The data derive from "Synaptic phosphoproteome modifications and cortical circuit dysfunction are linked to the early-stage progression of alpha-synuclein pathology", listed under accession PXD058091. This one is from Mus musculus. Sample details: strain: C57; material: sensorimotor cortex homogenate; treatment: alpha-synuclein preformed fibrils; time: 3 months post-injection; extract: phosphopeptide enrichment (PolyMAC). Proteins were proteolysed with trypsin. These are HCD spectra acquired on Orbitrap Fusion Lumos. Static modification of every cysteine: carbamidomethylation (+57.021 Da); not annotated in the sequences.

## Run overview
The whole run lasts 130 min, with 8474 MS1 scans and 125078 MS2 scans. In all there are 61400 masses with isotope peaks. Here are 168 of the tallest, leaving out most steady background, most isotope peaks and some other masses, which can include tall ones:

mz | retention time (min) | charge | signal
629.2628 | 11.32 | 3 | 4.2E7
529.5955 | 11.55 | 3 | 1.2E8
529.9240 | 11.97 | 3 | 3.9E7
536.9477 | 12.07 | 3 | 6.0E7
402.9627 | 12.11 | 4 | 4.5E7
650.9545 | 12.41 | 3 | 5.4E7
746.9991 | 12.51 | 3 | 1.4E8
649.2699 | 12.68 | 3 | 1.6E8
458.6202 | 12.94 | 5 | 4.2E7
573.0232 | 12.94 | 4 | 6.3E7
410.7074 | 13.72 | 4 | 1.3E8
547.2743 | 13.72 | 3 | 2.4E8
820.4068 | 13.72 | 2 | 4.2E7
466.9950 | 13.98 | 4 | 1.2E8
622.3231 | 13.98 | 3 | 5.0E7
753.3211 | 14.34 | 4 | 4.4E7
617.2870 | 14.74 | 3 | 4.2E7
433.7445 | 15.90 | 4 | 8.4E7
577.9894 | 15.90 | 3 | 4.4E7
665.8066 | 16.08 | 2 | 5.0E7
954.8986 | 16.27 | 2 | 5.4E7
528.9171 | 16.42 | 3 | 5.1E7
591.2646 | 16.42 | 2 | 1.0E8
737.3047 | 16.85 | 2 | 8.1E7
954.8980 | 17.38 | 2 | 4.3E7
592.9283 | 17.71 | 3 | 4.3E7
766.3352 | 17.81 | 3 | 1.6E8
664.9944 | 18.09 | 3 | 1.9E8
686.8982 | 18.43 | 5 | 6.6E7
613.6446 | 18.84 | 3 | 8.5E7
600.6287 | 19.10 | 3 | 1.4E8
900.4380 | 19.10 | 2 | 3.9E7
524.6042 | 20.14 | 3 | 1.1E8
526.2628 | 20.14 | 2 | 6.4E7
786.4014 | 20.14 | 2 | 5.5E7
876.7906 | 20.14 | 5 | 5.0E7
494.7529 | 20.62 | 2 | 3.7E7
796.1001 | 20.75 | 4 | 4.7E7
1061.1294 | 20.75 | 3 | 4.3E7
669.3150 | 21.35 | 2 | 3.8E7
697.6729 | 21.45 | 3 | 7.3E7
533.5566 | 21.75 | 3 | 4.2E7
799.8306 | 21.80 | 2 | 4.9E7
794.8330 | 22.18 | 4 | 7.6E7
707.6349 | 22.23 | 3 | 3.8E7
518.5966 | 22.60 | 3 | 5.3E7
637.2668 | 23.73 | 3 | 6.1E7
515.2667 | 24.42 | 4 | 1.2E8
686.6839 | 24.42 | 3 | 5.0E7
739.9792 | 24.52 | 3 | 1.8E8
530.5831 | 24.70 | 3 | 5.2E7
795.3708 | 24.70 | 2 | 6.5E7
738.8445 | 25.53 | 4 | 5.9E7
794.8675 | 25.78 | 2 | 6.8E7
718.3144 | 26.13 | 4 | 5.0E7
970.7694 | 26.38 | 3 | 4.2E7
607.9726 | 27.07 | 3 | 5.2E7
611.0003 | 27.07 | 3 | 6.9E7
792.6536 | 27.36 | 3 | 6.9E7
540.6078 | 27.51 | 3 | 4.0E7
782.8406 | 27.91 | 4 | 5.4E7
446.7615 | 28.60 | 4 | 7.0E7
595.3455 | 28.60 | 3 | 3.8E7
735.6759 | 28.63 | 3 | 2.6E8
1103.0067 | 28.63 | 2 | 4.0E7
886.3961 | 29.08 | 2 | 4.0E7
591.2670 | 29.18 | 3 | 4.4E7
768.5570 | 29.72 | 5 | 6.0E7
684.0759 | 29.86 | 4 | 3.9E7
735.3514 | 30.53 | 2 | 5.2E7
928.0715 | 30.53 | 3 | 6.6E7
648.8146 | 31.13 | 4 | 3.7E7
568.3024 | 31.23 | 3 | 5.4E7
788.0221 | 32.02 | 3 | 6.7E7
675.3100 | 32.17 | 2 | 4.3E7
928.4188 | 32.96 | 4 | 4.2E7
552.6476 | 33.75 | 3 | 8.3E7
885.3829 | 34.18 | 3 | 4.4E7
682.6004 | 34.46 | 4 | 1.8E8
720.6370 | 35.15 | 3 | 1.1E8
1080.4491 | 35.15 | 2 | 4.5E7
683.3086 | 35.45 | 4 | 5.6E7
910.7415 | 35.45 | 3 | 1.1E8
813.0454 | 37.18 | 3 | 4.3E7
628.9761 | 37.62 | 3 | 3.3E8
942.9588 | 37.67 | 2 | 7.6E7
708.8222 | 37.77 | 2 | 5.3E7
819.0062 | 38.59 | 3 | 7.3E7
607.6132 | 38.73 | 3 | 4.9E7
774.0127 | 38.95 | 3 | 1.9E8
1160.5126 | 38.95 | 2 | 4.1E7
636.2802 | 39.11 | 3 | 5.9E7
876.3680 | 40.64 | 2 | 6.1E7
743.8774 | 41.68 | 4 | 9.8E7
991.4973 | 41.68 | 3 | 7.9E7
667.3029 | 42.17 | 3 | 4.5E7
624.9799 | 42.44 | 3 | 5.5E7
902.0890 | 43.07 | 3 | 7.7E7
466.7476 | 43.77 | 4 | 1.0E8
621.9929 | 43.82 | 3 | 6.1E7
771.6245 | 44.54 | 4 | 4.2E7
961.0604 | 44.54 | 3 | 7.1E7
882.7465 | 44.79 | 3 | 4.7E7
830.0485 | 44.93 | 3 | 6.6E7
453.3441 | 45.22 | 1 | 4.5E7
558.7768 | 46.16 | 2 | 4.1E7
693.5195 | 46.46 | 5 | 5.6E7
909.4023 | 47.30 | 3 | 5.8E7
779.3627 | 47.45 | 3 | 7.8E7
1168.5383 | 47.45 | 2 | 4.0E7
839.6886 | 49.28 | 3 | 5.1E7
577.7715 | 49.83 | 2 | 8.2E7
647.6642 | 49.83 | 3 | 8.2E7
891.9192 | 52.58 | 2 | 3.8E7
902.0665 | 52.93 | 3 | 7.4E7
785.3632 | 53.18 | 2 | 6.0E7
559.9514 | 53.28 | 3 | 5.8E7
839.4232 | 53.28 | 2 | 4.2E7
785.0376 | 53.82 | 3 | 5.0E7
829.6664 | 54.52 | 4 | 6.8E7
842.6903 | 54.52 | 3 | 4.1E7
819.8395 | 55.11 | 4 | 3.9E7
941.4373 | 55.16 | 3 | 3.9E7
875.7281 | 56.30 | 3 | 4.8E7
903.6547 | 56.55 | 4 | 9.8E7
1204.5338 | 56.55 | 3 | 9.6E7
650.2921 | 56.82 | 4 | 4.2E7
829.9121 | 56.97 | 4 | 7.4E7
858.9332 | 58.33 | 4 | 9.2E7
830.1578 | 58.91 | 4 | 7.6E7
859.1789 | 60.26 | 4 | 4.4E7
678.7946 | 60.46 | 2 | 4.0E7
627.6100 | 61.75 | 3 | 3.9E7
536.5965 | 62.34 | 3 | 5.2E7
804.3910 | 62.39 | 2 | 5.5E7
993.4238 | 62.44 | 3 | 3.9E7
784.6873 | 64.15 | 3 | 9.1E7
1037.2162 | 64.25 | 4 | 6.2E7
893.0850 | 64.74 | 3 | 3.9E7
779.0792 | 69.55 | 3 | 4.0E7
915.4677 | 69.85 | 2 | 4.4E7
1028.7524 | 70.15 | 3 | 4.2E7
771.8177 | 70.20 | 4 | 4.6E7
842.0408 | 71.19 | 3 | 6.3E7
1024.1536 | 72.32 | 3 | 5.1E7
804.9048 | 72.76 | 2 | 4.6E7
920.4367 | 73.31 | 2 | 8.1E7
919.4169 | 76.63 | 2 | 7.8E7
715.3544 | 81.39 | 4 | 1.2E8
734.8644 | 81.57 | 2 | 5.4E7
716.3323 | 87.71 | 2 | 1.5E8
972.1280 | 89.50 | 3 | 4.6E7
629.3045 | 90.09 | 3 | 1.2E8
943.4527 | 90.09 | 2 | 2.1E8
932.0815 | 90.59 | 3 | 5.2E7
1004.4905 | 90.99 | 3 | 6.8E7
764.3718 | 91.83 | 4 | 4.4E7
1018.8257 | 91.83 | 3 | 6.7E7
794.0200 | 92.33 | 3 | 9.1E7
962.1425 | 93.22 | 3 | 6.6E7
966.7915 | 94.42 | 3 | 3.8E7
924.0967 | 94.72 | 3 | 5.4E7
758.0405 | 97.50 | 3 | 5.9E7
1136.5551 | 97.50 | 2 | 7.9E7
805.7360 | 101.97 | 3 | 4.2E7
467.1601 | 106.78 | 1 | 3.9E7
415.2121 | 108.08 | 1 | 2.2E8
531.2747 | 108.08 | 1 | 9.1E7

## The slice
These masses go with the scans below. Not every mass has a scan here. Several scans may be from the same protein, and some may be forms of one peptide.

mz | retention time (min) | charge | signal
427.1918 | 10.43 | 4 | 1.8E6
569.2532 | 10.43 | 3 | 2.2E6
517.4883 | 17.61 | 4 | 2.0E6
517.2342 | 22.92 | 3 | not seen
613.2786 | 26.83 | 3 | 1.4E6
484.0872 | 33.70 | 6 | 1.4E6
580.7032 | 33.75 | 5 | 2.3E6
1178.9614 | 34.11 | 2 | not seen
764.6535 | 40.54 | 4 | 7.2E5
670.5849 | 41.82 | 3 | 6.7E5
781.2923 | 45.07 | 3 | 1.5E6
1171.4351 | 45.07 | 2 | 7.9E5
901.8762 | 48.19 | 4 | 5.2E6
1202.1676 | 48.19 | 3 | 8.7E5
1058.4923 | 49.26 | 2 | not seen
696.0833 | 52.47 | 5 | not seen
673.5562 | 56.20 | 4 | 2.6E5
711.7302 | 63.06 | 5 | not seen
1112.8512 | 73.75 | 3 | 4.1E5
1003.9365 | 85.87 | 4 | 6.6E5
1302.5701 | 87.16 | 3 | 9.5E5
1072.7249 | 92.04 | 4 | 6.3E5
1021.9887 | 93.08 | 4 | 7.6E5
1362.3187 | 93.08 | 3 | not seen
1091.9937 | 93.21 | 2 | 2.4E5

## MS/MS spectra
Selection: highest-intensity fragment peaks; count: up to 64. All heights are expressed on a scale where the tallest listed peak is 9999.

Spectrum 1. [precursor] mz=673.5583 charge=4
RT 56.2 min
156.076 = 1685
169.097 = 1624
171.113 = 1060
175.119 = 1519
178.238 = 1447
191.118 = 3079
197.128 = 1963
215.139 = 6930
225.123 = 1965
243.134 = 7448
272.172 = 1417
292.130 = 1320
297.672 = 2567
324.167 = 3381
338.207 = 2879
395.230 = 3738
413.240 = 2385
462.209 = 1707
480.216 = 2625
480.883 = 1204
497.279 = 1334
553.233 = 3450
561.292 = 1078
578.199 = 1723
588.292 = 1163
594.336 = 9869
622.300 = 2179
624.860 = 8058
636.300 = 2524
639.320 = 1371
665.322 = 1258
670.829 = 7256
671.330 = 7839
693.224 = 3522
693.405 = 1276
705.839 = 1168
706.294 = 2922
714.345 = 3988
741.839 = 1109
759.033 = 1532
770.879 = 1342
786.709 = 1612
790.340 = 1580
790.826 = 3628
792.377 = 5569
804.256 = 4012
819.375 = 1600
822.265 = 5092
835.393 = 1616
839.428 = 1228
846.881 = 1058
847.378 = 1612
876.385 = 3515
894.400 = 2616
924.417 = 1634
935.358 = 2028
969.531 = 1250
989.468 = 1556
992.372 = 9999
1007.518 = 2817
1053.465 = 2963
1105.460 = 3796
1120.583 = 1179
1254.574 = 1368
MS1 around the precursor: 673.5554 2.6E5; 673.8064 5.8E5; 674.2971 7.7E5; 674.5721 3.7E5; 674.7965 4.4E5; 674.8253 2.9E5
ID: AFTGREFDELSPS[Phospho]AQRDACLNAR (confidence 90%)
Protein: Sarcoplasmic/endoplasmic reticulum calcium ATPase 2 (Atp2a2, O55143)
What each peak is:
* 175.119 = y1
* 819.375 = y7
* 480.216 = y12+++
* 924.417 = b8
* 1053.465 = b9
* 622.300 = y11-H3PO4++
* 670.829 = y12-H3PO4++
* 714.345 = y13-H3PO4++
* 770.879 = y14-H3PO4++
* 835.393 = y15-H3PO4++
* 792.377 = b7-NH3
* 191.118 = a2
* 671.330 = y12-H3PO4++ 13C

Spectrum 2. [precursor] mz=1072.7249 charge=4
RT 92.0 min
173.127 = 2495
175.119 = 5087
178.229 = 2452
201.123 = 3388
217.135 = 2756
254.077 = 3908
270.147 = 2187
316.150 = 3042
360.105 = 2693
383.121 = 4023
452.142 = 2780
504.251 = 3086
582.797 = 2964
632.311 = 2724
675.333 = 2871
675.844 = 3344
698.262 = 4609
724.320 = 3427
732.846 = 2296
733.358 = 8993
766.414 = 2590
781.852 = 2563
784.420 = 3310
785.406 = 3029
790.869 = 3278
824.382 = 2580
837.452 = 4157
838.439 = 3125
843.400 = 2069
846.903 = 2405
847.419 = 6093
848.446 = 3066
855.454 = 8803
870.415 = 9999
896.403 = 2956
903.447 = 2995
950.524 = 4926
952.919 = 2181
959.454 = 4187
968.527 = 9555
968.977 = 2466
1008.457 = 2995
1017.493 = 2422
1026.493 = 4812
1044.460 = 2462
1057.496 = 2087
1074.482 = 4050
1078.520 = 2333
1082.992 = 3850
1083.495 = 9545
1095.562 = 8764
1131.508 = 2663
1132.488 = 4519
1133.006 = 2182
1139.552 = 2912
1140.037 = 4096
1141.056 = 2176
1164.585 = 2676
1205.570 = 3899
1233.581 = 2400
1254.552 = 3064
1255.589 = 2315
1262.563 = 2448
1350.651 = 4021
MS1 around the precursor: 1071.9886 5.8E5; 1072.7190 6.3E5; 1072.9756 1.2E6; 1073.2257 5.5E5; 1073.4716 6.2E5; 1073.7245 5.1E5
ID: TPGLSQSLALSSDES[Phospho]LDMIDDEILDDGQS[Phospho]PKHTQSQNR (confidence 45%) / TPGLSQSLALSS[Phospho]DESLDMIDDEILDDGQS[Phospho]PKHTQSQNR (confidence 35%) / TPGLSQSLALS[Phospho]SDESLDMIDDEILDDGQS[Phospho]PKHTQSQNR (confidence 5%)
Protein: Neurabin-1 (Ppp1r9a, Q7TN74)
What each peak is under the best match:
* 175.119 = y1
* 504.251 = y4
* 632.311 = y5
* 733.358 = y6
* 870.415 = y7
* 1095.562 = y9
* 1262.563 = y10
* 724.320 = y12++
* 1074.482 = y18++
* 784.420 = b8
* 855.454 = b9
* 1164.585 = y10-H3PO4
* 582.797 = y10-H3PO4++
* 675.333 = y12-H3PO4++
* 732.846 = y13-H3PO4++
* 846.903 = y15-H3PO4++
* 903.447 = y16-H3PO4++
* 1082.992 = y19-H3PO4++
* 766.414 = b8-H2O
* 837.452 = b9-H2O
* 838.439 = b9-NH3
* 950.524 = b10-H2O
* 173.127 = internal LS-CO
* 201.123 = internal LS
* 360.105 = internal DDE
* 1083.495 = y19-H3PO4++ 13C

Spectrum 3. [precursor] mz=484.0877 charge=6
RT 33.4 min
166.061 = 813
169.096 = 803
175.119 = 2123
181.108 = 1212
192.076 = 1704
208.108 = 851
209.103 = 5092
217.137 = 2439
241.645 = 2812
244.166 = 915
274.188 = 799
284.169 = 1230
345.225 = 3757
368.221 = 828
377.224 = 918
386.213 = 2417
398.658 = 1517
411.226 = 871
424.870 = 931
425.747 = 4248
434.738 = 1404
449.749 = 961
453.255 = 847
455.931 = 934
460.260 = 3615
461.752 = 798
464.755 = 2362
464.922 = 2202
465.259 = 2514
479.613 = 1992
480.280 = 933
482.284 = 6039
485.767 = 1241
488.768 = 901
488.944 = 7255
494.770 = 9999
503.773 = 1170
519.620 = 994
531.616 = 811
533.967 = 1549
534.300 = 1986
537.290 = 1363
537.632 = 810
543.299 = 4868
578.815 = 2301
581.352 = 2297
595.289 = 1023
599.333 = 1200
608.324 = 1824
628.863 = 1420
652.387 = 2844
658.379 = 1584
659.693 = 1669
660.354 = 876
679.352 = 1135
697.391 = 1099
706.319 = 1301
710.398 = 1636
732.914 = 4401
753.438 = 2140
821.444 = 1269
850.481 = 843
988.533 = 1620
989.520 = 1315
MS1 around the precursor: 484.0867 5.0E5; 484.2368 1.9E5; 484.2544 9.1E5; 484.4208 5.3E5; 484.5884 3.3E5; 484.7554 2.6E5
ID: AHSAQIAKPIRPGHYPASS[Phospho]PTAVHAVR (confidence 85%) / AHSAQIAKPIRPGHY[Phospho]PASSPTAVHAVR (confidence 10%)
Protein: Kinesin heavy chain isoform 5C (Kif5c, P28738)
What each peak is under the best match:
* 175.119 = y1
* 274.188 = y2
* 345.225 = y3
* 482.284 = y4
* 241.645 = y4++
* 581.352 = y5
* 652.387 = y6
* 753.438 = y7
* 377.224 = y7++
* 850.481 = y8
* 425.747 = y8++
* 284.169 = y8+++
* 424.870 = y12+++
* 209.103 = b2
* 608.324 = b6
* 679.352 = b7
* 732.914 = b14++
* 488.944 = b14+++
* 543.299 = b15+++
* 599.333 = b17+++
* 465.259 = y4-NH3
* 368.221 = y7-H2O++
* 460.260 = y9-H3PO4++
* 503.773 = y10-H3PO4++
* 181.108 = a2
* 169.096 = internal PA
* 658.379 = internal PIRPGH

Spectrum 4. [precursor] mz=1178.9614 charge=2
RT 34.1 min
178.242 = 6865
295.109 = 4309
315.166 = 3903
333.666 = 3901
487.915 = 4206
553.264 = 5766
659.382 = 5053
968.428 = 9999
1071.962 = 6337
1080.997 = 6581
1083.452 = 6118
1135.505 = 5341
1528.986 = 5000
ID: NSIQNQES[Phospho]YEDGPCTMTSSK isolated at M+1 (confidence 30%) / NSIQNQESY[Phospho]EDGPCTMTSSK isolated at M+1 (confidence 25%)
Protein: Trafficking protein particle complex 8 (Trappc8, A0A286YCX6), if the peptide is right
What each peak is under the best match:
* 553.264 = y5
* 968.428 = y9
* 1083.452 = y10
* 315.166 = b3

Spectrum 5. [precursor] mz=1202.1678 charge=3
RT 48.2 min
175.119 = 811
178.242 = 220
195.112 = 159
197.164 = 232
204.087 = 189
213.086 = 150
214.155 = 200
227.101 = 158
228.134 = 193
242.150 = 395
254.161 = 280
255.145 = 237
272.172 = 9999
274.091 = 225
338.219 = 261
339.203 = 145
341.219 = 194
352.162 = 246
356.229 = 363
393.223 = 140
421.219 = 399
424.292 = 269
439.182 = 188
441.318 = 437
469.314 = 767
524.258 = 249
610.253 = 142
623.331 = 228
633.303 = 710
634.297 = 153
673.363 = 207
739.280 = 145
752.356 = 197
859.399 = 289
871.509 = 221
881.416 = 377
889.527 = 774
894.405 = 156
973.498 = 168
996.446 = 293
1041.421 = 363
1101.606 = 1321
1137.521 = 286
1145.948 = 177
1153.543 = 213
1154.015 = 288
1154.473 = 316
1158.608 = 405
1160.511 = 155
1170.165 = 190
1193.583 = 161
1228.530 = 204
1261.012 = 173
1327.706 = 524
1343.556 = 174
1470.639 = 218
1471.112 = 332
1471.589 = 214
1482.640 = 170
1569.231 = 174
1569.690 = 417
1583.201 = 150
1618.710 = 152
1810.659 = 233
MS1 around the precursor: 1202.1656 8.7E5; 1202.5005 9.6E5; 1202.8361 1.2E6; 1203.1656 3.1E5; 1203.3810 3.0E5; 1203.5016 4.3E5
ID: KVQIPVSHPDPEPVS[Phospho]DNEDDS[Phospho]YDEEVHDPR (confidence 90%)
Protein: Tight junction protein 1 (Tjp1, P39447)
What each peak is:
* 175.119 = y1
* 272.172 = y2
* 524.258 = y4
* 623.331 = y5
* 881.416 = y7
* 996.446 = y8
* 356.229 = b3
* 469.314 = b4
* 889.527 = b8
* 1101.606 = b10
* 1327.706 = b12
* 254.161 = y2-H2O
* 255.145 = y2-NH3
* 1228.530 = y10-H3PO4
* 1343.556 = y11-H3PO4
* 338.219 = b3-H2O
* 339.203 = b3-NH3
* 871.509 = b8-H2O
* 441.318 = a4
* 213.086 = internal PD
* 214.155 = internal QI-CO
* 227.101 = internal PE
* 228.134 = internal VQ
* 242.150 = internal QI
* 341.219 = internal VQI
* 352.162 = internal VHD
* 421.219 = internal PVSH
* 439.182 = internal PDPE
* 633.303 = internal PVSHPD

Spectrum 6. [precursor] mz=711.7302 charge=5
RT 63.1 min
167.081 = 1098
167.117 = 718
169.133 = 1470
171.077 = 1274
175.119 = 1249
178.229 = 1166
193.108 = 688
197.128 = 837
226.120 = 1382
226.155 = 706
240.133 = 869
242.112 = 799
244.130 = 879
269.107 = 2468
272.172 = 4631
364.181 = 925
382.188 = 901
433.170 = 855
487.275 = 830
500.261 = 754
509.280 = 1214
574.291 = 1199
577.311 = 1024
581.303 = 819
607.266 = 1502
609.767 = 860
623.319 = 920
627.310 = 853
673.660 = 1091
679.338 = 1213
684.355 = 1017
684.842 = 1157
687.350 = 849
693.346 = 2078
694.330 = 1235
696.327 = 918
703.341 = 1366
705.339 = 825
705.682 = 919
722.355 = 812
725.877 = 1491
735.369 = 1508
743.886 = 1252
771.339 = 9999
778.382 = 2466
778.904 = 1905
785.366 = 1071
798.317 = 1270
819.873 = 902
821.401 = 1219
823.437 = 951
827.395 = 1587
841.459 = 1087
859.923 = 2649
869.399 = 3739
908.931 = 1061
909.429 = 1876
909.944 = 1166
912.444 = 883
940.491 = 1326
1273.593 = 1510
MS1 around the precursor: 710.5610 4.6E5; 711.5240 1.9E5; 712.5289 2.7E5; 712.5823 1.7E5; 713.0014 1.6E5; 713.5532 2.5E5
ID: HMLGEDDYTRPPEPVYSTVN[Deamidated]KLCDKPAS[Phospho]PR isolated at M+1 (confidence 90%)
Protein: Disks large homolog 2 (Dlg2, Q91XM9)
What each peak is:
* 175.119 = y1
* 272.172 = y2
* 607.266 = y5
* 735.369 = y6
* 827.395 = y14++
* 908.931 = y15++
* 269.107 = b2
* 382.188 = b3
* 798.317 = b7
* 609.767 = b10++
* 771.339 = b13++
* 819.873 = b14++
* 869.399 = b15++
* 509.280 = y5-H3PO4
* 912.444 = y8-H3PO4
* 577.311 = y10-H3PO4++
* 684.355 = y12-H3PO4++
* 859.923 = y15-H3PO4++
* 364.181 = b3-H2O
* 169.133 = internal PV-CO
* 197.128 = internal PV
* 226.155 = internal KP
* 244.130 = internal N[Deamidated]K
* 909.429 = y15++ 13C

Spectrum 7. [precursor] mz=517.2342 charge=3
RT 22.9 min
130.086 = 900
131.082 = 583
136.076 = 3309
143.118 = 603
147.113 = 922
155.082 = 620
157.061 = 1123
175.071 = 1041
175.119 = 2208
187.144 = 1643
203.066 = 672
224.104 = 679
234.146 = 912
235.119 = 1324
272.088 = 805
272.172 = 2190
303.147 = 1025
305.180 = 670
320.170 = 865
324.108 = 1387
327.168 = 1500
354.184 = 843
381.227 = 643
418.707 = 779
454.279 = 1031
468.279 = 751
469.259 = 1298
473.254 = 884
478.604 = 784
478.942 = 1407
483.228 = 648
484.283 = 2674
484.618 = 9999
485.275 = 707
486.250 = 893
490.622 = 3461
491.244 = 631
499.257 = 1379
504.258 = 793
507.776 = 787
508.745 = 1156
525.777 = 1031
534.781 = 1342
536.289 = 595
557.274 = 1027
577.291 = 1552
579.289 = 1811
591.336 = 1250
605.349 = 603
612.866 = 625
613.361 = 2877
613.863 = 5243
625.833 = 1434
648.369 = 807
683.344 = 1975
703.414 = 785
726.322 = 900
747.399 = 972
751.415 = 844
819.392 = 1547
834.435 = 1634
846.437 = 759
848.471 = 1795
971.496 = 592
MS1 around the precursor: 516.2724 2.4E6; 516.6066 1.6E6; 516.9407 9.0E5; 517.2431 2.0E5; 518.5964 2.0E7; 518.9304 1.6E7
ID: SNS[Phospho]LPHSAVSNAASK (confidence 75%) / S[Phospho]NSLPHSAVSNAASK (confidence 10%)
Protein: WD repeat-containing protein 20 (Wdr20, Q3UWE6)
What each peak is under the best match:
* 147.113 = y1
* 234.146 = y2
* 305.180 = y3
* 577.291 = y6
* 747.399 = y8
* 834.435 = y9
* 971.496 = y10
* 486.250 = y10++
* 534.781 = y11++
* 130.086 = y1-NH3
* 525.777 = y11-H2O++
* 625.833 = y13-H3PO4++

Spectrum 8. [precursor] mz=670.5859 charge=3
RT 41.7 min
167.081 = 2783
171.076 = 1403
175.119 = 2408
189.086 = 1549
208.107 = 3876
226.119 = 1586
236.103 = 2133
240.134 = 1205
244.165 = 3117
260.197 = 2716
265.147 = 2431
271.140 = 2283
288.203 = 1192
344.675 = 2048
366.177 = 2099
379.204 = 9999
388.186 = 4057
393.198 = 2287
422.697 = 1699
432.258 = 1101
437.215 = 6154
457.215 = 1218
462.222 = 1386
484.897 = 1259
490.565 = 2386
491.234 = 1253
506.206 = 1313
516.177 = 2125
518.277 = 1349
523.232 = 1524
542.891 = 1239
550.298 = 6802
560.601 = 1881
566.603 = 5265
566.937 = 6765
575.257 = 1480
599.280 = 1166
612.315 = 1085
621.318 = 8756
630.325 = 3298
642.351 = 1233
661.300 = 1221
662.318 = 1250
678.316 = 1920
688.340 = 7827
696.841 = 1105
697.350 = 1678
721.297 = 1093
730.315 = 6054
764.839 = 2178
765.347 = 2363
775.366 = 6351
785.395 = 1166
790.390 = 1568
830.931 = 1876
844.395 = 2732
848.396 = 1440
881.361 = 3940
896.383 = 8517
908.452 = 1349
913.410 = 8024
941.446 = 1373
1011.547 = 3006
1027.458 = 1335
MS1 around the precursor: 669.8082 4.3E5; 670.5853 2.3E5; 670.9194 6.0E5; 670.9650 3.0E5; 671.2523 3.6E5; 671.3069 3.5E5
ID: LDHALS[Phospho]S[Phospho]PSS[Phospho]PCEEIK (confidence 50%) / LDHALSS[Phospho]PS[Phospho]S[Phospho]PCEEIK (confidence 25%)
Protein: Phytanoyl-CoA hydroxylase-interacting protein-like (Phyhipl, Q8BGT8), if the peptide is right
What each peak is under the best match:
* 260.197 = y2
* 518.277 = y4
* 678.316 = y5
* 775.366 = y6
* 388.186 = y6++
* 366.177 = b3
* 437.215 = b4
* 550.298 = b5
* 844.395 = y7-H3PO4
* 422.697 = y7-H3PO4++
* 516.177 = internal PCEE

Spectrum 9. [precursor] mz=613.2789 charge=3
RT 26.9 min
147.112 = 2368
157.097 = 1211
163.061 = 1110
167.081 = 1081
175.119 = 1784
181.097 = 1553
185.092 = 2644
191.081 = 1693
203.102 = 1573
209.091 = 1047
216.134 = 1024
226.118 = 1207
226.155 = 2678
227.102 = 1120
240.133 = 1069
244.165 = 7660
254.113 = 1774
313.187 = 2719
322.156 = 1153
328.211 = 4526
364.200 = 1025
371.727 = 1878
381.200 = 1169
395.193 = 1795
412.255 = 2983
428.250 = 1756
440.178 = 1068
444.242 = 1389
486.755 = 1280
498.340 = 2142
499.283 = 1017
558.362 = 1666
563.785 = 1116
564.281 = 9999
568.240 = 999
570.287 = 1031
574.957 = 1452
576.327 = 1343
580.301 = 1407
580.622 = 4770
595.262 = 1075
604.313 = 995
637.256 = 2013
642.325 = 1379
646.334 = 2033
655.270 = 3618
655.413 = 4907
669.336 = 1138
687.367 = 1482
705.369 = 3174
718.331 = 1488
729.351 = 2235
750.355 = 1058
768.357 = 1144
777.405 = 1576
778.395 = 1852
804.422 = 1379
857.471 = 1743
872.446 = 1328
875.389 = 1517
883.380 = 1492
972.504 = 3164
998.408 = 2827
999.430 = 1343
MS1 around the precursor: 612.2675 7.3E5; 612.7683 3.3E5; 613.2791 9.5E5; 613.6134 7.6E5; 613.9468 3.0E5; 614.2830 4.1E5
ID: S[Phospho]PSADQSLDDSPSKVPK (confidence 60%) / SPS[Phospho]ADQSLDDSPSKVPK (confidence 25%) / SPSADQS[Phospho]LDDSPSKVPK (confidence 10%)
Protein: Isoform 12 of Potassium voltage-gated channel subfamily KQT member 2 (Kcnq2, Q9Z351-12) (or a close relative)
What each peak is under the best match:
* 147.112 = y1
* 244.165 = y2
* 558.362 = y5
* 655.413 = y6
* 328.211 = y6++
* 371.727 = y7++
* 857.471 = y8
* 972.504 = y9
* 486.755 = y9++
* 226.155 = y2-H2O
* 642.325 = y12-NH3++
* 167.081 = b2-H3PO4
* 254.113 = b3-H3PO4
* 440.178 = b5-H3PO4
* 568.240 = b6-H3PO4
* 655.270 = b7-H3PO4
* 768.357 = b8-H3PO4
* 883.380 = b9-H3PO4
* 998.408 = b10-H3PO4
* 580.622 = p-H3PO4+++
* 313.187 = internal PSK
* 412.255 = internal PSKV

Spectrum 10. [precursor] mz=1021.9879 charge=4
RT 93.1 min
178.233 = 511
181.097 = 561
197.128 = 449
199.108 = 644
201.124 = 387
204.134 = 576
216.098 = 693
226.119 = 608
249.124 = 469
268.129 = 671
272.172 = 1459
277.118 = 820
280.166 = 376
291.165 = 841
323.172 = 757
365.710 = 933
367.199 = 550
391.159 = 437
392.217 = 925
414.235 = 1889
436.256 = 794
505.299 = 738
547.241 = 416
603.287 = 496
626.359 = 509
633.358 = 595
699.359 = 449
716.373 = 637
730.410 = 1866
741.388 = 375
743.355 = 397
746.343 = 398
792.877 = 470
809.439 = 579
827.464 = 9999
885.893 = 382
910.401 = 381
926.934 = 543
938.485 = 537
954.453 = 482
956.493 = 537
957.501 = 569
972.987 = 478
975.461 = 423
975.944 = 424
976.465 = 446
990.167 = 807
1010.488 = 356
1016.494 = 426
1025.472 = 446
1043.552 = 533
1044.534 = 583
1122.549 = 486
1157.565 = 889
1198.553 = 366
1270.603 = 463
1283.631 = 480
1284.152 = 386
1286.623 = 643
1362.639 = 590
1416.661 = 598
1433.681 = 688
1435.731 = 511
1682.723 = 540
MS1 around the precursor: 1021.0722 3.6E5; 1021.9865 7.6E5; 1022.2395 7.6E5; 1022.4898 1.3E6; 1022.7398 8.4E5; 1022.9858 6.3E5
ID: GSSDSLDSLS[Phospho]PRTEAVSPTVSQLSAVFENSEPPGALTSGK (confidence 55%) / GSSDSLDS[Phospho]LSPRTEAVSPTVSQLSAVFENSEPPGALTSGK (confidence 15%) / GSSDSLDSLSPRT[Phospho]EAVSPTVSQLSAVFENSEPPGALTSGK (confidence 5%)
Protein: Neurabin-1 (Ppp1r9a, Q7TN74), if the peptide is right
What each peak is under the best match:
* 204.134 = y2
* 291.165 = y3
* 392.217 = y4
* 505.299 = y5
* 633.358 = y7
* 730.410 = y8
* 365.710 = y8++
* 827.464 = y9
* 414.235 = y9++
* 956.493 = y10
* 1043.552 = y11
* 1157.565 = y12
* 1286.623 = y13
* 1433.681 = y14
* 547.241 = b6
* 1682.723 = b16
* 809.439 = y9-H2O
* 938.485 = y10-H2O
* 1416.661 = y14-NH3
* 957.501 = y19-H2O++
* 743.355 = b15-H3PO4++
* 792.877 = b16-H3PO4++
* 1025.472 = b20-NH3++
* 181.097 = internal PT-H2O
* 199.108 = internal PT
* 201.124 = internal SL
* 216.098 = internal SQ
* 226.119 = internal PGA
* 249.124 = internal FE-CO
* 277.118 = internal FE
* 323.172 = internal PPGA
* 391.159 = internal FEN
* 436.256 = internal PPGAL

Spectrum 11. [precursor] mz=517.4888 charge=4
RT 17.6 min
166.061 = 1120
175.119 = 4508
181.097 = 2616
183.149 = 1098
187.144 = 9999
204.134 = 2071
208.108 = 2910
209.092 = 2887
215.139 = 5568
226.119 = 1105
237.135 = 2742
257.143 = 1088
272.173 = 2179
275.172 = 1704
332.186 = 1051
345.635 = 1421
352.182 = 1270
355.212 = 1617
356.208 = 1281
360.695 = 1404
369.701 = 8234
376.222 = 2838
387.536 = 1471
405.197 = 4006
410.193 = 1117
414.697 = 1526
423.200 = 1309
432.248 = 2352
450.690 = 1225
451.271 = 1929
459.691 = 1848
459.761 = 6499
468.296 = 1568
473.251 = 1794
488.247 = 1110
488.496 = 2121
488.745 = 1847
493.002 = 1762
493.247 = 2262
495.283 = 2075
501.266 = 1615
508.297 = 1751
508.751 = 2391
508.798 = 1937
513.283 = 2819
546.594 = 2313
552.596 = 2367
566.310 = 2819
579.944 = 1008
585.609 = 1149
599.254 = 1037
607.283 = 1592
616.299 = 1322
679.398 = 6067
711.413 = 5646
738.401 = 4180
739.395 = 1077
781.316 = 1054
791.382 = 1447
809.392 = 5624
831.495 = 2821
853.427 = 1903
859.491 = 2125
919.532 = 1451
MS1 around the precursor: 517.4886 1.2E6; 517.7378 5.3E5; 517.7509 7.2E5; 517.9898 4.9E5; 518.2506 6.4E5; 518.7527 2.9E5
ID: TLVHSSS[Phospho]DGHIDPQHTAGK (confidence 45%) / TLVHSS[Phospho]SDGHIDPQHTAGK (confidence 30%) / TLVHS[Phospho]SSDGHIDPQHTAGK (confidence 25%)
Protein: TGF-beta-activated kinase 1 and MAP3K7-binding protein 3 (Tab3, Q571K4)
What each peak is under the best match:
* 204.134 = y2
* 275.172 = y3
* 376.222 = y4
* 513.283 = y5
* 257.143 = y5++
* 738.401 = y7
* 369.701 = y7++
* 853.427 = y8
* 387.536 = y11+++
* 215.139 = b2
* 451.271 = b4
* 360.695 = y7-H2O++
* 809.392 = b8-H3PO4
* 405.197 = b8-H3PO4++
* 616.299 = b12-H3PO4++
* 187.144 = a2
* 493.002 = p-H3PO4++++
* 423.200 = internal DGHI

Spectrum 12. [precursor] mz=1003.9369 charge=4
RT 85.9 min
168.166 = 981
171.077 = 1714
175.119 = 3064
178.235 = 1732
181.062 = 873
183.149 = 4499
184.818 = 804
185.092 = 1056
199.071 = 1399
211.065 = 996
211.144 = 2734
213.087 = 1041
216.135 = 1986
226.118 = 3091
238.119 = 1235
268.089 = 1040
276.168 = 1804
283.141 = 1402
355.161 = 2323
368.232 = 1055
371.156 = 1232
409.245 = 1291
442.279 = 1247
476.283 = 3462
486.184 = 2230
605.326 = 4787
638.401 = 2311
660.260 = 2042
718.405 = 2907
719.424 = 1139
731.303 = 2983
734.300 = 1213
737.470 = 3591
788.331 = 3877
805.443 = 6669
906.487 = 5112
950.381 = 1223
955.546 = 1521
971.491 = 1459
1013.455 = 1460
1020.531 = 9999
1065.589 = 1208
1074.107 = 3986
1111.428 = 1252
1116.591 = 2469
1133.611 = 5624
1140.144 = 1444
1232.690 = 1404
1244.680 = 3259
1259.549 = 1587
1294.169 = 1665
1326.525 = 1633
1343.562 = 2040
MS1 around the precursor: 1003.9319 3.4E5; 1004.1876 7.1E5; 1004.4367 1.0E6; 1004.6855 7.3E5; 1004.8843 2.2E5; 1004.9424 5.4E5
ID: KSMS[Phospho]EDAGPQESNPSADDFTSESTSDVLNTSLETVTR (confidence 60%) / KS[Phospho]MSEDAGPQESNPSADDFTSESTSDVLNTSLETVTR (confidence 25%)
Protein: Late secretory pathway protein AVL9 homolog (Avl9, Q80U56)
What each peak is under the best match:
* 175.119 = y1
* 276.168 = y2
* 476.283 = y4
* 605.326 = y5
* 718.405 = y6
* 805.443 = y7
* 906.487 = y8
* 1020.531 = y9
* 1133.611 = y10
* 1232.690 = y11
* 216.135 = b2
* 1111.428 = b10
* 1116.591 = y10-NH3
* 660.260 = b6-H3PO4
* 731.303 = b7-H3PO4
* 788.331 = b8-H3PO4
* 1013.455 = b10-H3PO4
* 1343.562 = b13-H3PO4
* 185.092 = internal PS
* 226.118 = internal PQ
* 283.141 = internal GPQ
* 355.161 = internal PQE
* 371.156 = internal PSAD
* 486.184 = internal PSADD

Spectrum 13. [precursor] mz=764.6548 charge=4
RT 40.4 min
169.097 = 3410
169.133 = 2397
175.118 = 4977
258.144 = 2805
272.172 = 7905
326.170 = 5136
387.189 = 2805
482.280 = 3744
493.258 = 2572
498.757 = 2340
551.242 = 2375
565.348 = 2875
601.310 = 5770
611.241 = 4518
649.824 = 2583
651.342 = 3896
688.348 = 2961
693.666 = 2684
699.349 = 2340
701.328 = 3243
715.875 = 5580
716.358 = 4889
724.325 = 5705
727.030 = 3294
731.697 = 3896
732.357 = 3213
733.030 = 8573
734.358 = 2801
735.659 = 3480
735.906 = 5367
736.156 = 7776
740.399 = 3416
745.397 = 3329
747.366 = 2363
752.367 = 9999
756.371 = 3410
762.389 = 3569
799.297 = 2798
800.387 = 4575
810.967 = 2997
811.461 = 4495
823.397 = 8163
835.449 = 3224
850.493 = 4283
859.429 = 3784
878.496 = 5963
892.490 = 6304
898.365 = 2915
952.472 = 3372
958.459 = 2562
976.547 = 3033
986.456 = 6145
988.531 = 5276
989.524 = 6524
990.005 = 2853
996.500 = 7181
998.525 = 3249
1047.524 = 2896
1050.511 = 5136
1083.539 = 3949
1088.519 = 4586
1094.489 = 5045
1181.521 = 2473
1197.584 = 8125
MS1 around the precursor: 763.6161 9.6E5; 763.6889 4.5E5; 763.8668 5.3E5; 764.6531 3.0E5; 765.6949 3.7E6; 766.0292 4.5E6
ID: RAHSAQIAKPIRPGHY[Phospho]PASSPTAVHAVR (confidence 30%) / RAHSAQIAKPIRPGHYPASS[Phospho]PTAVHAVR (confidence 20%) / RAHSAQIAKPIRPGHYPAS[Phospho]SPTAVHAVR (confidence 5%)
Protein: Kinesin heavy chain isoform 5C (Kif5c, P28738), if the peptide is right
What each peak is under the best match:
* 175.118 = y1
* 482.280 = y4
* 850.493 = y8
* 651.342 = b6
* 326.170 = b6++
* 835.449 = b8
* 810.967 = b15++
* 990.005 = y18-NH3++

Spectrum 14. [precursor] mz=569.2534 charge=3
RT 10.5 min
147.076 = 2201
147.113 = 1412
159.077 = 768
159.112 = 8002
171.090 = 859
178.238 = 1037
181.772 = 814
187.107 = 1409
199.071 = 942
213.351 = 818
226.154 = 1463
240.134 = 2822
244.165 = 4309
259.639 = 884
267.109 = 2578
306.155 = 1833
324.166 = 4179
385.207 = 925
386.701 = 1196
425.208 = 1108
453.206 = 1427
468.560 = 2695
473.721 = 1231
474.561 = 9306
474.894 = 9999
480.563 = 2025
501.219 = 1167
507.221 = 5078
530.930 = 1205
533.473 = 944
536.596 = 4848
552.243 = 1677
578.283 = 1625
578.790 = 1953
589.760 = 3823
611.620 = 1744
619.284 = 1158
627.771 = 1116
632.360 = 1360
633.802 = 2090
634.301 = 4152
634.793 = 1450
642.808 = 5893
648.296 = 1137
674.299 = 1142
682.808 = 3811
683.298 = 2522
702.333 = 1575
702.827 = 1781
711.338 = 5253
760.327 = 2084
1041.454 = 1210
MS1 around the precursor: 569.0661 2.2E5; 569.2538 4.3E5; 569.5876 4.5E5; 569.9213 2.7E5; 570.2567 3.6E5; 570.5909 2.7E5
ID: SVHESGQNHRYS[Phospho]PK (confidence 99%)
Protein: Neurabin-1 (Ppp1r9a, Q7TN74)
What each peak is:
* 147.113 = y1
* 244.165 = y2
* 760.327 = y12++
* 507.221 = y12+++
* 187.107 = b2
* 324.166 = b3
* 453.206 = b4
* 648.296 = b11++
* 226.154 = y2-H2O
* 385.207 = y6-H3PO4++
* 578.283 = y10-H3PO4++
* 642.808 = y11-H3PO4++
* 711.338 = y12-H3PO4++
* 306.155 = b3-H2O
* 682.808 = b12-H3PO4++
* 159.112 = a2
* 536.596 = p-H3PO4+++
* 578.790 = y10-H3PO4++ 13C

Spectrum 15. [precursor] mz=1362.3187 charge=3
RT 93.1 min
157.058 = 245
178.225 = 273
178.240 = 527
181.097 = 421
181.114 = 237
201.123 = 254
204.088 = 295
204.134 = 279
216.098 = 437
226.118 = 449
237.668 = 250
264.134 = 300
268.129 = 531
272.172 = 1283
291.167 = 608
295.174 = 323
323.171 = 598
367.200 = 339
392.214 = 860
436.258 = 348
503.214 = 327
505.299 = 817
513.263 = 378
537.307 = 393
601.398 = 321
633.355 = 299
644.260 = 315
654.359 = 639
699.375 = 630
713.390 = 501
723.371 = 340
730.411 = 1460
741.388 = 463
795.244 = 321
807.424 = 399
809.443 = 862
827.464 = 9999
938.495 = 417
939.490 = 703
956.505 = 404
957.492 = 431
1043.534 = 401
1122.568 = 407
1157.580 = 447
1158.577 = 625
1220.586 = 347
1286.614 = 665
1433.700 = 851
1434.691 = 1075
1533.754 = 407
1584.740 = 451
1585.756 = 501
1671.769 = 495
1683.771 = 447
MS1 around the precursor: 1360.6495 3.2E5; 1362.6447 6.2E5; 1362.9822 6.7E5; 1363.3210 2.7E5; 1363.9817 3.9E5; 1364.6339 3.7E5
ID: GSSDSLDSLS[Phospho]PRTEAVSPTVSQLSAVFENSEPPGALTSGK (confidence 30%) / GSSDS[Phospho]LDSLSPRTEAVSPTVSQLSAVFENSEPPGALTSGK (confidence 15%) / GSS[Phospho]DSLDSLSPRTEAVSPTVSQLSAVFENSEPPGALTSGK (confidence 10%) / GSSDSLDSLSPRTEAVS[Phospho]PTVSQLSAVFENSEPPGALTSGK (confidence 10%)
Protein: Neurabin-1 (Ppp1r9a, Q7TN74), if the peptide is right
What each peak is under the best match:
* 204.134 = y2
* 291.167 = y3
* 392.214 = y4
* 505.299 = y5
* 633.355 = y7
* 730.411 = y8
* 827.464 = y9
* 956.505 = y10
* 1043.534 = y11
* 1157.580 = y12
* 1286.614 = y13
* 1433.700 = y14
* 1158.577 = y23++
* 713.390 = y8-NH3
* 809.443 = y9-H2O
* 938.495 = y10-H2O
* 939.490 = y10-NH3
* 513.263 = y11-H2O++
* 957.492 = y19-H2O++
* 644.260 = b7-H2O
* 1584.740 = b16-H3PO4
* 1671.769 = b17-H3PO4
* 201.123 = internal SL
* 216.098 = internal SQ
* 226.118 = internal PGA
* 323.171 = internal PPGA
* 436.258 = internal PPGAL
* 537.307 = internal PPGALT
* 654.359 = internal PRTEAV
* 1434.691 = y14 13C
* 1585.756 = b16-H3PO4 13C

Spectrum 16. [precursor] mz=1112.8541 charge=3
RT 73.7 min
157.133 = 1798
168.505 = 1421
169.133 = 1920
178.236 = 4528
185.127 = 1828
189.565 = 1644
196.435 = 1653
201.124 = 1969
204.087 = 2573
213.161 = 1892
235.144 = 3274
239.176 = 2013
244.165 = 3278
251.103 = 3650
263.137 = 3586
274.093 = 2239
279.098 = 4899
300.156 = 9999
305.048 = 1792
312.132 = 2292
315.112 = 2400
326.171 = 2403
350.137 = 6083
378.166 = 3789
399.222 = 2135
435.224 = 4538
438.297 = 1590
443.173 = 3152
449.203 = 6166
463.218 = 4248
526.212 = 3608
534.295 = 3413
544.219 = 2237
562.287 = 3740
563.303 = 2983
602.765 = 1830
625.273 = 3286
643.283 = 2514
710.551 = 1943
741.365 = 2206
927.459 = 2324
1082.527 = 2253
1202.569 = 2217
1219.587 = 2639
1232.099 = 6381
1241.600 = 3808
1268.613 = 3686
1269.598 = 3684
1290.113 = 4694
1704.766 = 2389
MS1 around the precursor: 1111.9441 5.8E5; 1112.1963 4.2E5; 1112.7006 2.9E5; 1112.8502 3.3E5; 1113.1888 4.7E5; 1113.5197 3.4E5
ID: LADYVVPGCQTVLS[Phospho]PTASEPDTTLTKTS[Phospho]PK (confidence 20%) / LADYVVPGCQTVLSPTAS[Phospho]EPDTTLTKTS[Phospho]PK (confidence 10%) / LADYVVPGCQTVLSPT[Phospho]ASEPDTTLTKTS[Phospho]PK (confidence 5%)
Protein: HECT domain E3 ubiquitin protein ligase 4 (Hectd4, E9Q2E4), if the peptide is right
What each peak is under the best match:
* 244.165 = y2
* 1268.613 = y11
* 185.127 = b2
* 300.156 = b3
* 463.218 = b4
* 562.287 = b5
* 157.133 = a2
* 435.224 = a4
* 534.295 = a5

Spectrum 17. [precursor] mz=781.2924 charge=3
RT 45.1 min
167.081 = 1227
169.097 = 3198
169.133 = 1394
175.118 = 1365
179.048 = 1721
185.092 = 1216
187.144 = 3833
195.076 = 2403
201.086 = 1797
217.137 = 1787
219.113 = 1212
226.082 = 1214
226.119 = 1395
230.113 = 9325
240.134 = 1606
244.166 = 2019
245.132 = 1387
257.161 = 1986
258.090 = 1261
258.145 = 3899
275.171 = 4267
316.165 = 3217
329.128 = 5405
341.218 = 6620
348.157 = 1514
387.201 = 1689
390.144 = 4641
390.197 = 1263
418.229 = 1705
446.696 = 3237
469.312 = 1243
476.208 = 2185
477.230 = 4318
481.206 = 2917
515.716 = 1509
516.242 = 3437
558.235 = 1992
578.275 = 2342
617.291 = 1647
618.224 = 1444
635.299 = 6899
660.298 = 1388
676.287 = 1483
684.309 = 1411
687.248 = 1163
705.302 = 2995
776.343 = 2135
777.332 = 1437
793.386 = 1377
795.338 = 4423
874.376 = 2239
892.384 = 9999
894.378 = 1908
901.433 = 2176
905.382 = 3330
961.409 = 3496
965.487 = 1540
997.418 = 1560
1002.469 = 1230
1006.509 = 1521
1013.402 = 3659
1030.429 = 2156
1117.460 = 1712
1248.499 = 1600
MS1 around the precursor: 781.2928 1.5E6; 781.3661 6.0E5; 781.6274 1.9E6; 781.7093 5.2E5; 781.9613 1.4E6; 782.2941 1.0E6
ID: TQCPAFAEMSCS[Phospho]PCGTSDQK (confidence 95%)
Protein: HECT domain E3 ubiquitin protein ligase 4 (Hectd4, E9Q2E4)
What each peak is:
* 275.171 = y2
* 390.197 = y3
* 477.230 = y4
* 578.275 = y5
* 635.299 = y6
* 892.384 = y8
* 446.696 = y8++
* 230.113 = b2
* 390.144 = b3
* 558.235 = b5
* 705.302 = b6
* 776.343 = b7
* 905.382 = b8
* 257.161 = y2-H2O
* 258.145 = y2-NH3
* 617.291 = y6-H2O
* 874.376 = y8-H2O
* 961.409 = y9-H3PO4
* 481.206 = y9-H3PO4++
* 169.097 = internal PA
* 201.086 = internal AE
* 219.113 = internal AF
* 258.090 = internal CP
* 316.165 = internal PAF
* 329.128 = internal CPA
* 348.157 = internal FAE
* 387.201 = internal PAFA
* 516.242 = internal PAFAE

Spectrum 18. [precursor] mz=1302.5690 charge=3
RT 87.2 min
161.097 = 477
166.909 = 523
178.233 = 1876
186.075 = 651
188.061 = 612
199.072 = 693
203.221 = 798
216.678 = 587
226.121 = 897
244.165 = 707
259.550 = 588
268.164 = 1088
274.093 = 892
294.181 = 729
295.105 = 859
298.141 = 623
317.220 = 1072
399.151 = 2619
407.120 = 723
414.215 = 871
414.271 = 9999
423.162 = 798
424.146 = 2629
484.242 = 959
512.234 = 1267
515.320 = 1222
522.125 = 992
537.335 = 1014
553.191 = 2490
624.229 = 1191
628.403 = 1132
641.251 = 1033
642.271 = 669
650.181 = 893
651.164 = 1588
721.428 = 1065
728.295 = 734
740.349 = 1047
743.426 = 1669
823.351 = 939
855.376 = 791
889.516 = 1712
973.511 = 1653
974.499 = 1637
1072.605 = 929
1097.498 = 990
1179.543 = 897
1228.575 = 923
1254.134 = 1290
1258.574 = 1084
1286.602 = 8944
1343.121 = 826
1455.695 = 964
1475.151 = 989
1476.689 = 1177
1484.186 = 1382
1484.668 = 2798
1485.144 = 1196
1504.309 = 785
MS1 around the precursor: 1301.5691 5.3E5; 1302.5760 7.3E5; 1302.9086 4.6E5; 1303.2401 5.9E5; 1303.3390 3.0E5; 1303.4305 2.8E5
ID: QNS[Phospho]EEASLPGEDIVEDNKSCNCEFVTEDLTPGLK isolated at M+1 (confidence 90%)
Protein: Isoform 12 of Potassium voltage-gated channel subfamily KQT member 2 (Kcnq2, Q9Z351-12) (or a close relative)
What each peak is:
* 317.220 = y3
* 414.271 = y4
* 515.320 = y5
* 628.403 = y6
* 743.426 = y7
* 973.511 = y9
* 1072.605 = y10
* 1475.151 = y26-NH3++
* 522.125 = b4-NH3
* 650.181 = b5-H2O
* 651.164 = b5-NH3
* 641.251 = b6-H3PO4
* 728.295 = b7-H3PO4
* 268.164 = internal LPG
* 399.151 = internal PGED
* 512.234 = internal PGEDI

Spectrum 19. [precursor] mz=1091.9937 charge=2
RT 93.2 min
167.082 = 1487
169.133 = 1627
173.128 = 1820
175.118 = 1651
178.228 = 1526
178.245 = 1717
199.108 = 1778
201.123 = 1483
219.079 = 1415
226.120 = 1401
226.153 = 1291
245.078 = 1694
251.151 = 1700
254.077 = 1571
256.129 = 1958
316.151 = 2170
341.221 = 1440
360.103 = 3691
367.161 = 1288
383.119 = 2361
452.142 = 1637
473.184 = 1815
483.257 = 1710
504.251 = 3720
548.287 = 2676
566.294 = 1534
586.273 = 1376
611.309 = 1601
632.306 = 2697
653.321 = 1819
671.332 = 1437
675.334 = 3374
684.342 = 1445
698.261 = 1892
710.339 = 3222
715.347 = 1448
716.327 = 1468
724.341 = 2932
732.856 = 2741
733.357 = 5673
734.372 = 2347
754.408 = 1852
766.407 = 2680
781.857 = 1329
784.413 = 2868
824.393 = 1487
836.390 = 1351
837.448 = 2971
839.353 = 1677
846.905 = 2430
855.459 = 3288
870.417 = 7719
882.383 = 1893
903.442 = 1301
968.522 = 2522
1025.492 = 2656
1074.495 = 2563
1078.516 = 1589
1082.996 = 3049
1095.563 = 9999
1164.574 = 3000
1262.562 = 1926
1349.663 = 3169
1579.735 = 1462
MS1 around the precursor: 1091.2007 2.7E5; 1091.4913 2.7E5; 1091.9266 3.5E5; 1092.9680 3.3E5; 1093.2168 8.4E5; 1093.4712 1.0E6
ID: DDEILDDGQSPKHTQSQNR (confidence 99%)
Protein: Neurabin-1 (Ppp1r9a, Q7TN74)
What each peak is:
* 175.118 = y1
* 504.251 = y4
* 632.306 = y5
* 733.357 = y6
* 870.417 = y7
* 1095.563 = y9
* 548.287 = y9++
* 684.342 = y12++
* 360.103 = b3
* 473.184 = b4
* 586.273 = b5
* 715.347 = y6-H2O
* 716.327 = y6-NH3
* 1164.574 = y10-H2O
* 1349.663 = y12-H2O
* 675.334 = y12-H2O++
* 732.856 = y13-H2O++
* 1579.735 = y14-H2O
* 846.905 = y15-H2O++
* 903.442 = y16-H2O++
* 1025.492 = y18-H2O++
* 1082.996 = p-H2O++
* 226.153 = internal PK
* 245.078 = internal DE

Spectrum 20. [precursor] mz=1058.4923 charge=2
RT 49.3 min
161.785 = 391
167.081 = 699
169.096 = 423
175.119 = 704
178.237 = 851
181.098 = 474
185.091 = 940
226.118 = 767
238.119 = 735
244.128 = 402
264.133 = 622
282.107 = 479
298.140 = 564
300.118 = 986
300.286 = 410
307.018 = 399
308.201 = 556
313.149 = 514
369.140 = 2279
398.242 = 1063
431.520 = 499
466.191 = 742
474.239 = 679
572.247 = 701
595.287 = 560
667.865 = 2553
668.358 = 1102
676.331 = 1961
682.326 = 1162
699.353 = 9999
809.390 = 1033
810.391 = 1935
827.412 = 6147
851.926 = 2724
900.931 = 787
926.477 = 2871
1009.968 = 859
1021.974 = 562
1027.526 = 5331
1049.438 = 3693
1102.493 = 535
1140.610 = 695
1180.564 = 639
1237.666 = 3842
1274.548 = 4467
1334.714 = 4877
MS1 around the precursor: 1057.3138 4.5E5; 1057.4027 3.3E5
ID: DSLPSDS[Phospho]PPITVQPQANNR (confidence 65%) / DSLPS[Phospho]DSPPITVQPQANNR (confidence 30%)
Protein: Late secretory pathway protein AVL9 homolog (Avl9, Q80U56)
What each peak is under the best match:
* 175.119 = y1
* 474.239 = y4
* 699.353 = y6
* 827.412 = y7
* 926.477 = y8
* 1027.526 = y9
* 1140.610 = y10
* 1237.666 = y11
* 1334.714 = y12
* 667.865 = y12++
* 682.326 = y6-NH3
* 810.391 = y7-NH3
* 851.926 = y16-H3PO4++
* 298.140 = b3-H2O
* 167.081 = internal PS-H2O
* 185.091 = internal PS
* 226.118 = internal QP
* 282.107 = internal PSD-H2O
* 300.118 = internal PSD

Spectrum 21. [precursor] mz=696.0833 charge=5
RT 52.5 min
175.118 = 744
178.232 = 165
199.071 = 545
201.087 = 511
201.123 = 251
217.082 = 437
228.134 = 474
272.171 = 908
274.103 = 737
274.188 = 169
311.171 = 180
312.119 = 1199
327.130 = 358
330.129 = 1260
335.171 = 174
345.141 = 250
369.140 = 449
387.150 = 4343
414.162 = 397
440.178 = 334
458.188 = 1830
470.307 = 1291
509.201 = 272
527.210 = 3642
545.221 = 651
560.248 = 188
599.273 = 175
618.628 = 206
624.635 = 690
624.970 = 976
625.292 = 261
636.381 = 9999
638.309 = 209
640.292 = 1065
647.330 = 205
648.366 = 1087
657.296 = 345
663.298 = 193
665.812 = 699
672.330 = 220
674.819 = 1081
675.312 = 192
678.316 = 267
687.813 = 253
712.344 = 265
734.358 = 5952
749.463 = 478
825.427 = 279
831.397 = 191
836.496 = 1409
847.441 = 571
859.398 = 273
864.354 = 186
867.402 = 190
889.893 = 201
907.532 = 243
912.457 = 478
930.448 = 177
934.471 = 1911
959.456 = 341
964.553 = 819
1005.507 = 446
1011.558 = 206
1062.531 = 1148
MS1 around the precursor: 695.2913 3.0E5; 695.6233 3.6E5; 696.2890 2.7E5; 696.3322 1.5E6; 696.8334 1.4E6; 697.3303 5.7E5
ID: VQIPVS[Phospho]HPDPEPVSDNEDDS[Phospho]YDEEVHDPR (confidence 20%) / VQIPVS[Phospho]HPDPEPVS[Phospho]DNEDDSYDEEVHDPR (confidence 20%) / VQIPVS[Phospho]HPDPEPVSDNEDDSY[Phospho]DEEVHDPR (confidence 5%)
Protein: Tight junction protein 1 (Tjp1, P39447), if the peptide is right
What each peak is under the best match:
* 175.118 = y1
* 272.171 = y2
* 228.134 = b2
* 640.292 = b11++
* 734.358 = y6-H2O

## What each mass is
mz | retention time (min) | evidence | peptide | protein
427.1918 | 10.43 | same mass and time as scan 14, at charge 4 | SVHESGQNHRYS[Phospho]PK | Ppp1r9a
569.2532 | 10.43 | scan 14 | SVHESGQNHRYS[Phospho]PK | Ppp1r9a
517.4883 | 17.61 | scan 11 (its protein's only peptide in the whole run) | TLVHSSS[Phospho]DGHIDPQHTAGK (site uncertain) | Tab3 (rests on one peptide)
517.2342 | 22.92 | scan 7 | SNS[Phospho]LPHSAVSNAASK (site uncertain) | Wdr20
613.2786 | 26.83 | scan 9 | S[Phospho]PSADQSLDDSPSKVPK (site uncertain) | Kcnq2 (or a close relative)
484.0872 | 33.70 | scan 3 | AHSAQIAKPIRPGHYPASS[Phospho]PTAVHAVR (site uncertain) | Kif5c
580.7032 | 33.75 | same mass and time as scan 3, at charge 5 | AHSAQIAKPIRPGHYPASS[Phospho]PTAVHAVR (site uncertain) | Kif5c
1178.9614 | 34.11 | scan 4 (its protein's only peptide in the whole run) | NSIQNQES[Phospho]YEDGPCTMTSSK isolated at M+1 (only a guess) | Trappc8, if the peptide is right (rests on one peptide)
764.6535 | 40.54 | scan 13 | RAHSAQIAKPIRPGHY[Phospho]PASSPTAVHAVR (only a guess) | Kif5c, if the peptide is right
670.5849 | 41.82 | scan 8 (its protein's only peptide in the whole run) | LDHALS[Phospho]S[Phospho]PSS[Phospho]PCEEIK (uncertain) | Phyhipl, if the peptide is right (rests on one peptide)
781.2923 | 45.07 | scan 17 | TQCPAFAEMSCS[Phospho]PCGTSDQK | Hectd4
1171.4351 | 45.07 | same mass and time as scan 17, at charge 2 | TQCPAFAEMSCS[Phospho]PCGTSDQK | Hectd4
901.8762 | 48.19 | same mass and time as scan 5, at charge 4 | KVQIPVSHPDPEPVS[Phospho]DNEDDS[Phospho]YDEEVHDPR | Tjp1
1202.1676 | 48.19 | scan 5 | KVQIPVSHPDPEPVS[Phospho]DNEDDS[Phospho]YDEEVHDPR | Tjp1
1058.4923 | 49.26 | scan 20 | DSLPSDS[Phospho]PPITVQPQANNR (site uncertain) | Avl9
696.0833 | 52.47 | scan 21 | VQIPVS[Phospho]HPDPEPVSDNEDDS[Phospho]YDEEVHDPR (only a guess) | Tjp1, if the peptide is right
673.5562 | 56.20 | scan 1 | AFTGREFDELSPS[Phospho]AQRDACLNAR | Atp2a2
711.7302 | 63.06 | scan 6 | HMLGEDDYTRPPEPVYSTVN[Deamidated]KLCDKPAS[Phospho]PR isolated at M+1 | Dlg2
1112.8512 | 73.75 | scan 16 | LADYVVPGCQTVLS[Phospho]PTASEPDTTLTKTS[Phospho]PK (only a guess) | Hectd4, if the peptide is right
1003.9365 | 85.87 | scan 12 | KSMS[Phospho]EDAGPQESNPSADDFTSESTSDVLNTSLETVTR (site uncertain) | Avl9
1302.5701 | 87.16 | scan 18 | QNS[Phospho]EEASLPGEDIVEDNKSCNCEFVTEDLTPGLK isolated at M+1 | Kcnq2 (or a close relative)
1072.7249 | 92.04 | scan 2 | TPGLSQSLALSSDES[Phospho]LDMIDDEILDDGQS[Phospho]PKHTQSQNR (site uncertain) | Ppp1r9a
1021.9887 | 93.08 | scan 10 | GSSDSLDSLS[Phospho]PRTEAVSPTVSQLSAVFENSEPPGALTSGK (uncertain) | Ppp1r9a, if the peptide is right
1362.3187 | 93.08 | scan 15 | GSSDSLDSLS[Phospho]PRTEAVSPTVSQLSAVFENSEPPGALTSGK (only a guess) | Ppp1r9a, if the peptide is right
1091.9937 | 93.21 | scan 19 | DDEILDDGQSPKHTQSQNR | Ppp1r9a

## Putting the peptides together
- Scans 2, 14 and 19: 3 peptides of Neurabin-1 (Ppp1r9a, Q7TN74). These scans cover residues 149-162 and 947-984 of its 1095 residues. Scans 10 and 15 may belong here too.
- Scans 9 and 18: 2 peptides of Isoform 12 of Potassium voltage-gated channel subfamily KQT member 2 (Kcnq2, Q9Z351-12). These scans cover residues 466-482 and 505-538 of its 870 residues. Each could also come from a close relative.
- Scans 12 and 20: 2 peptides of Late secretory pathway protein AVL9 homolog (Avl9, Q80U56). These scans cover residues 243-279 and 362-380 of its 649 residues.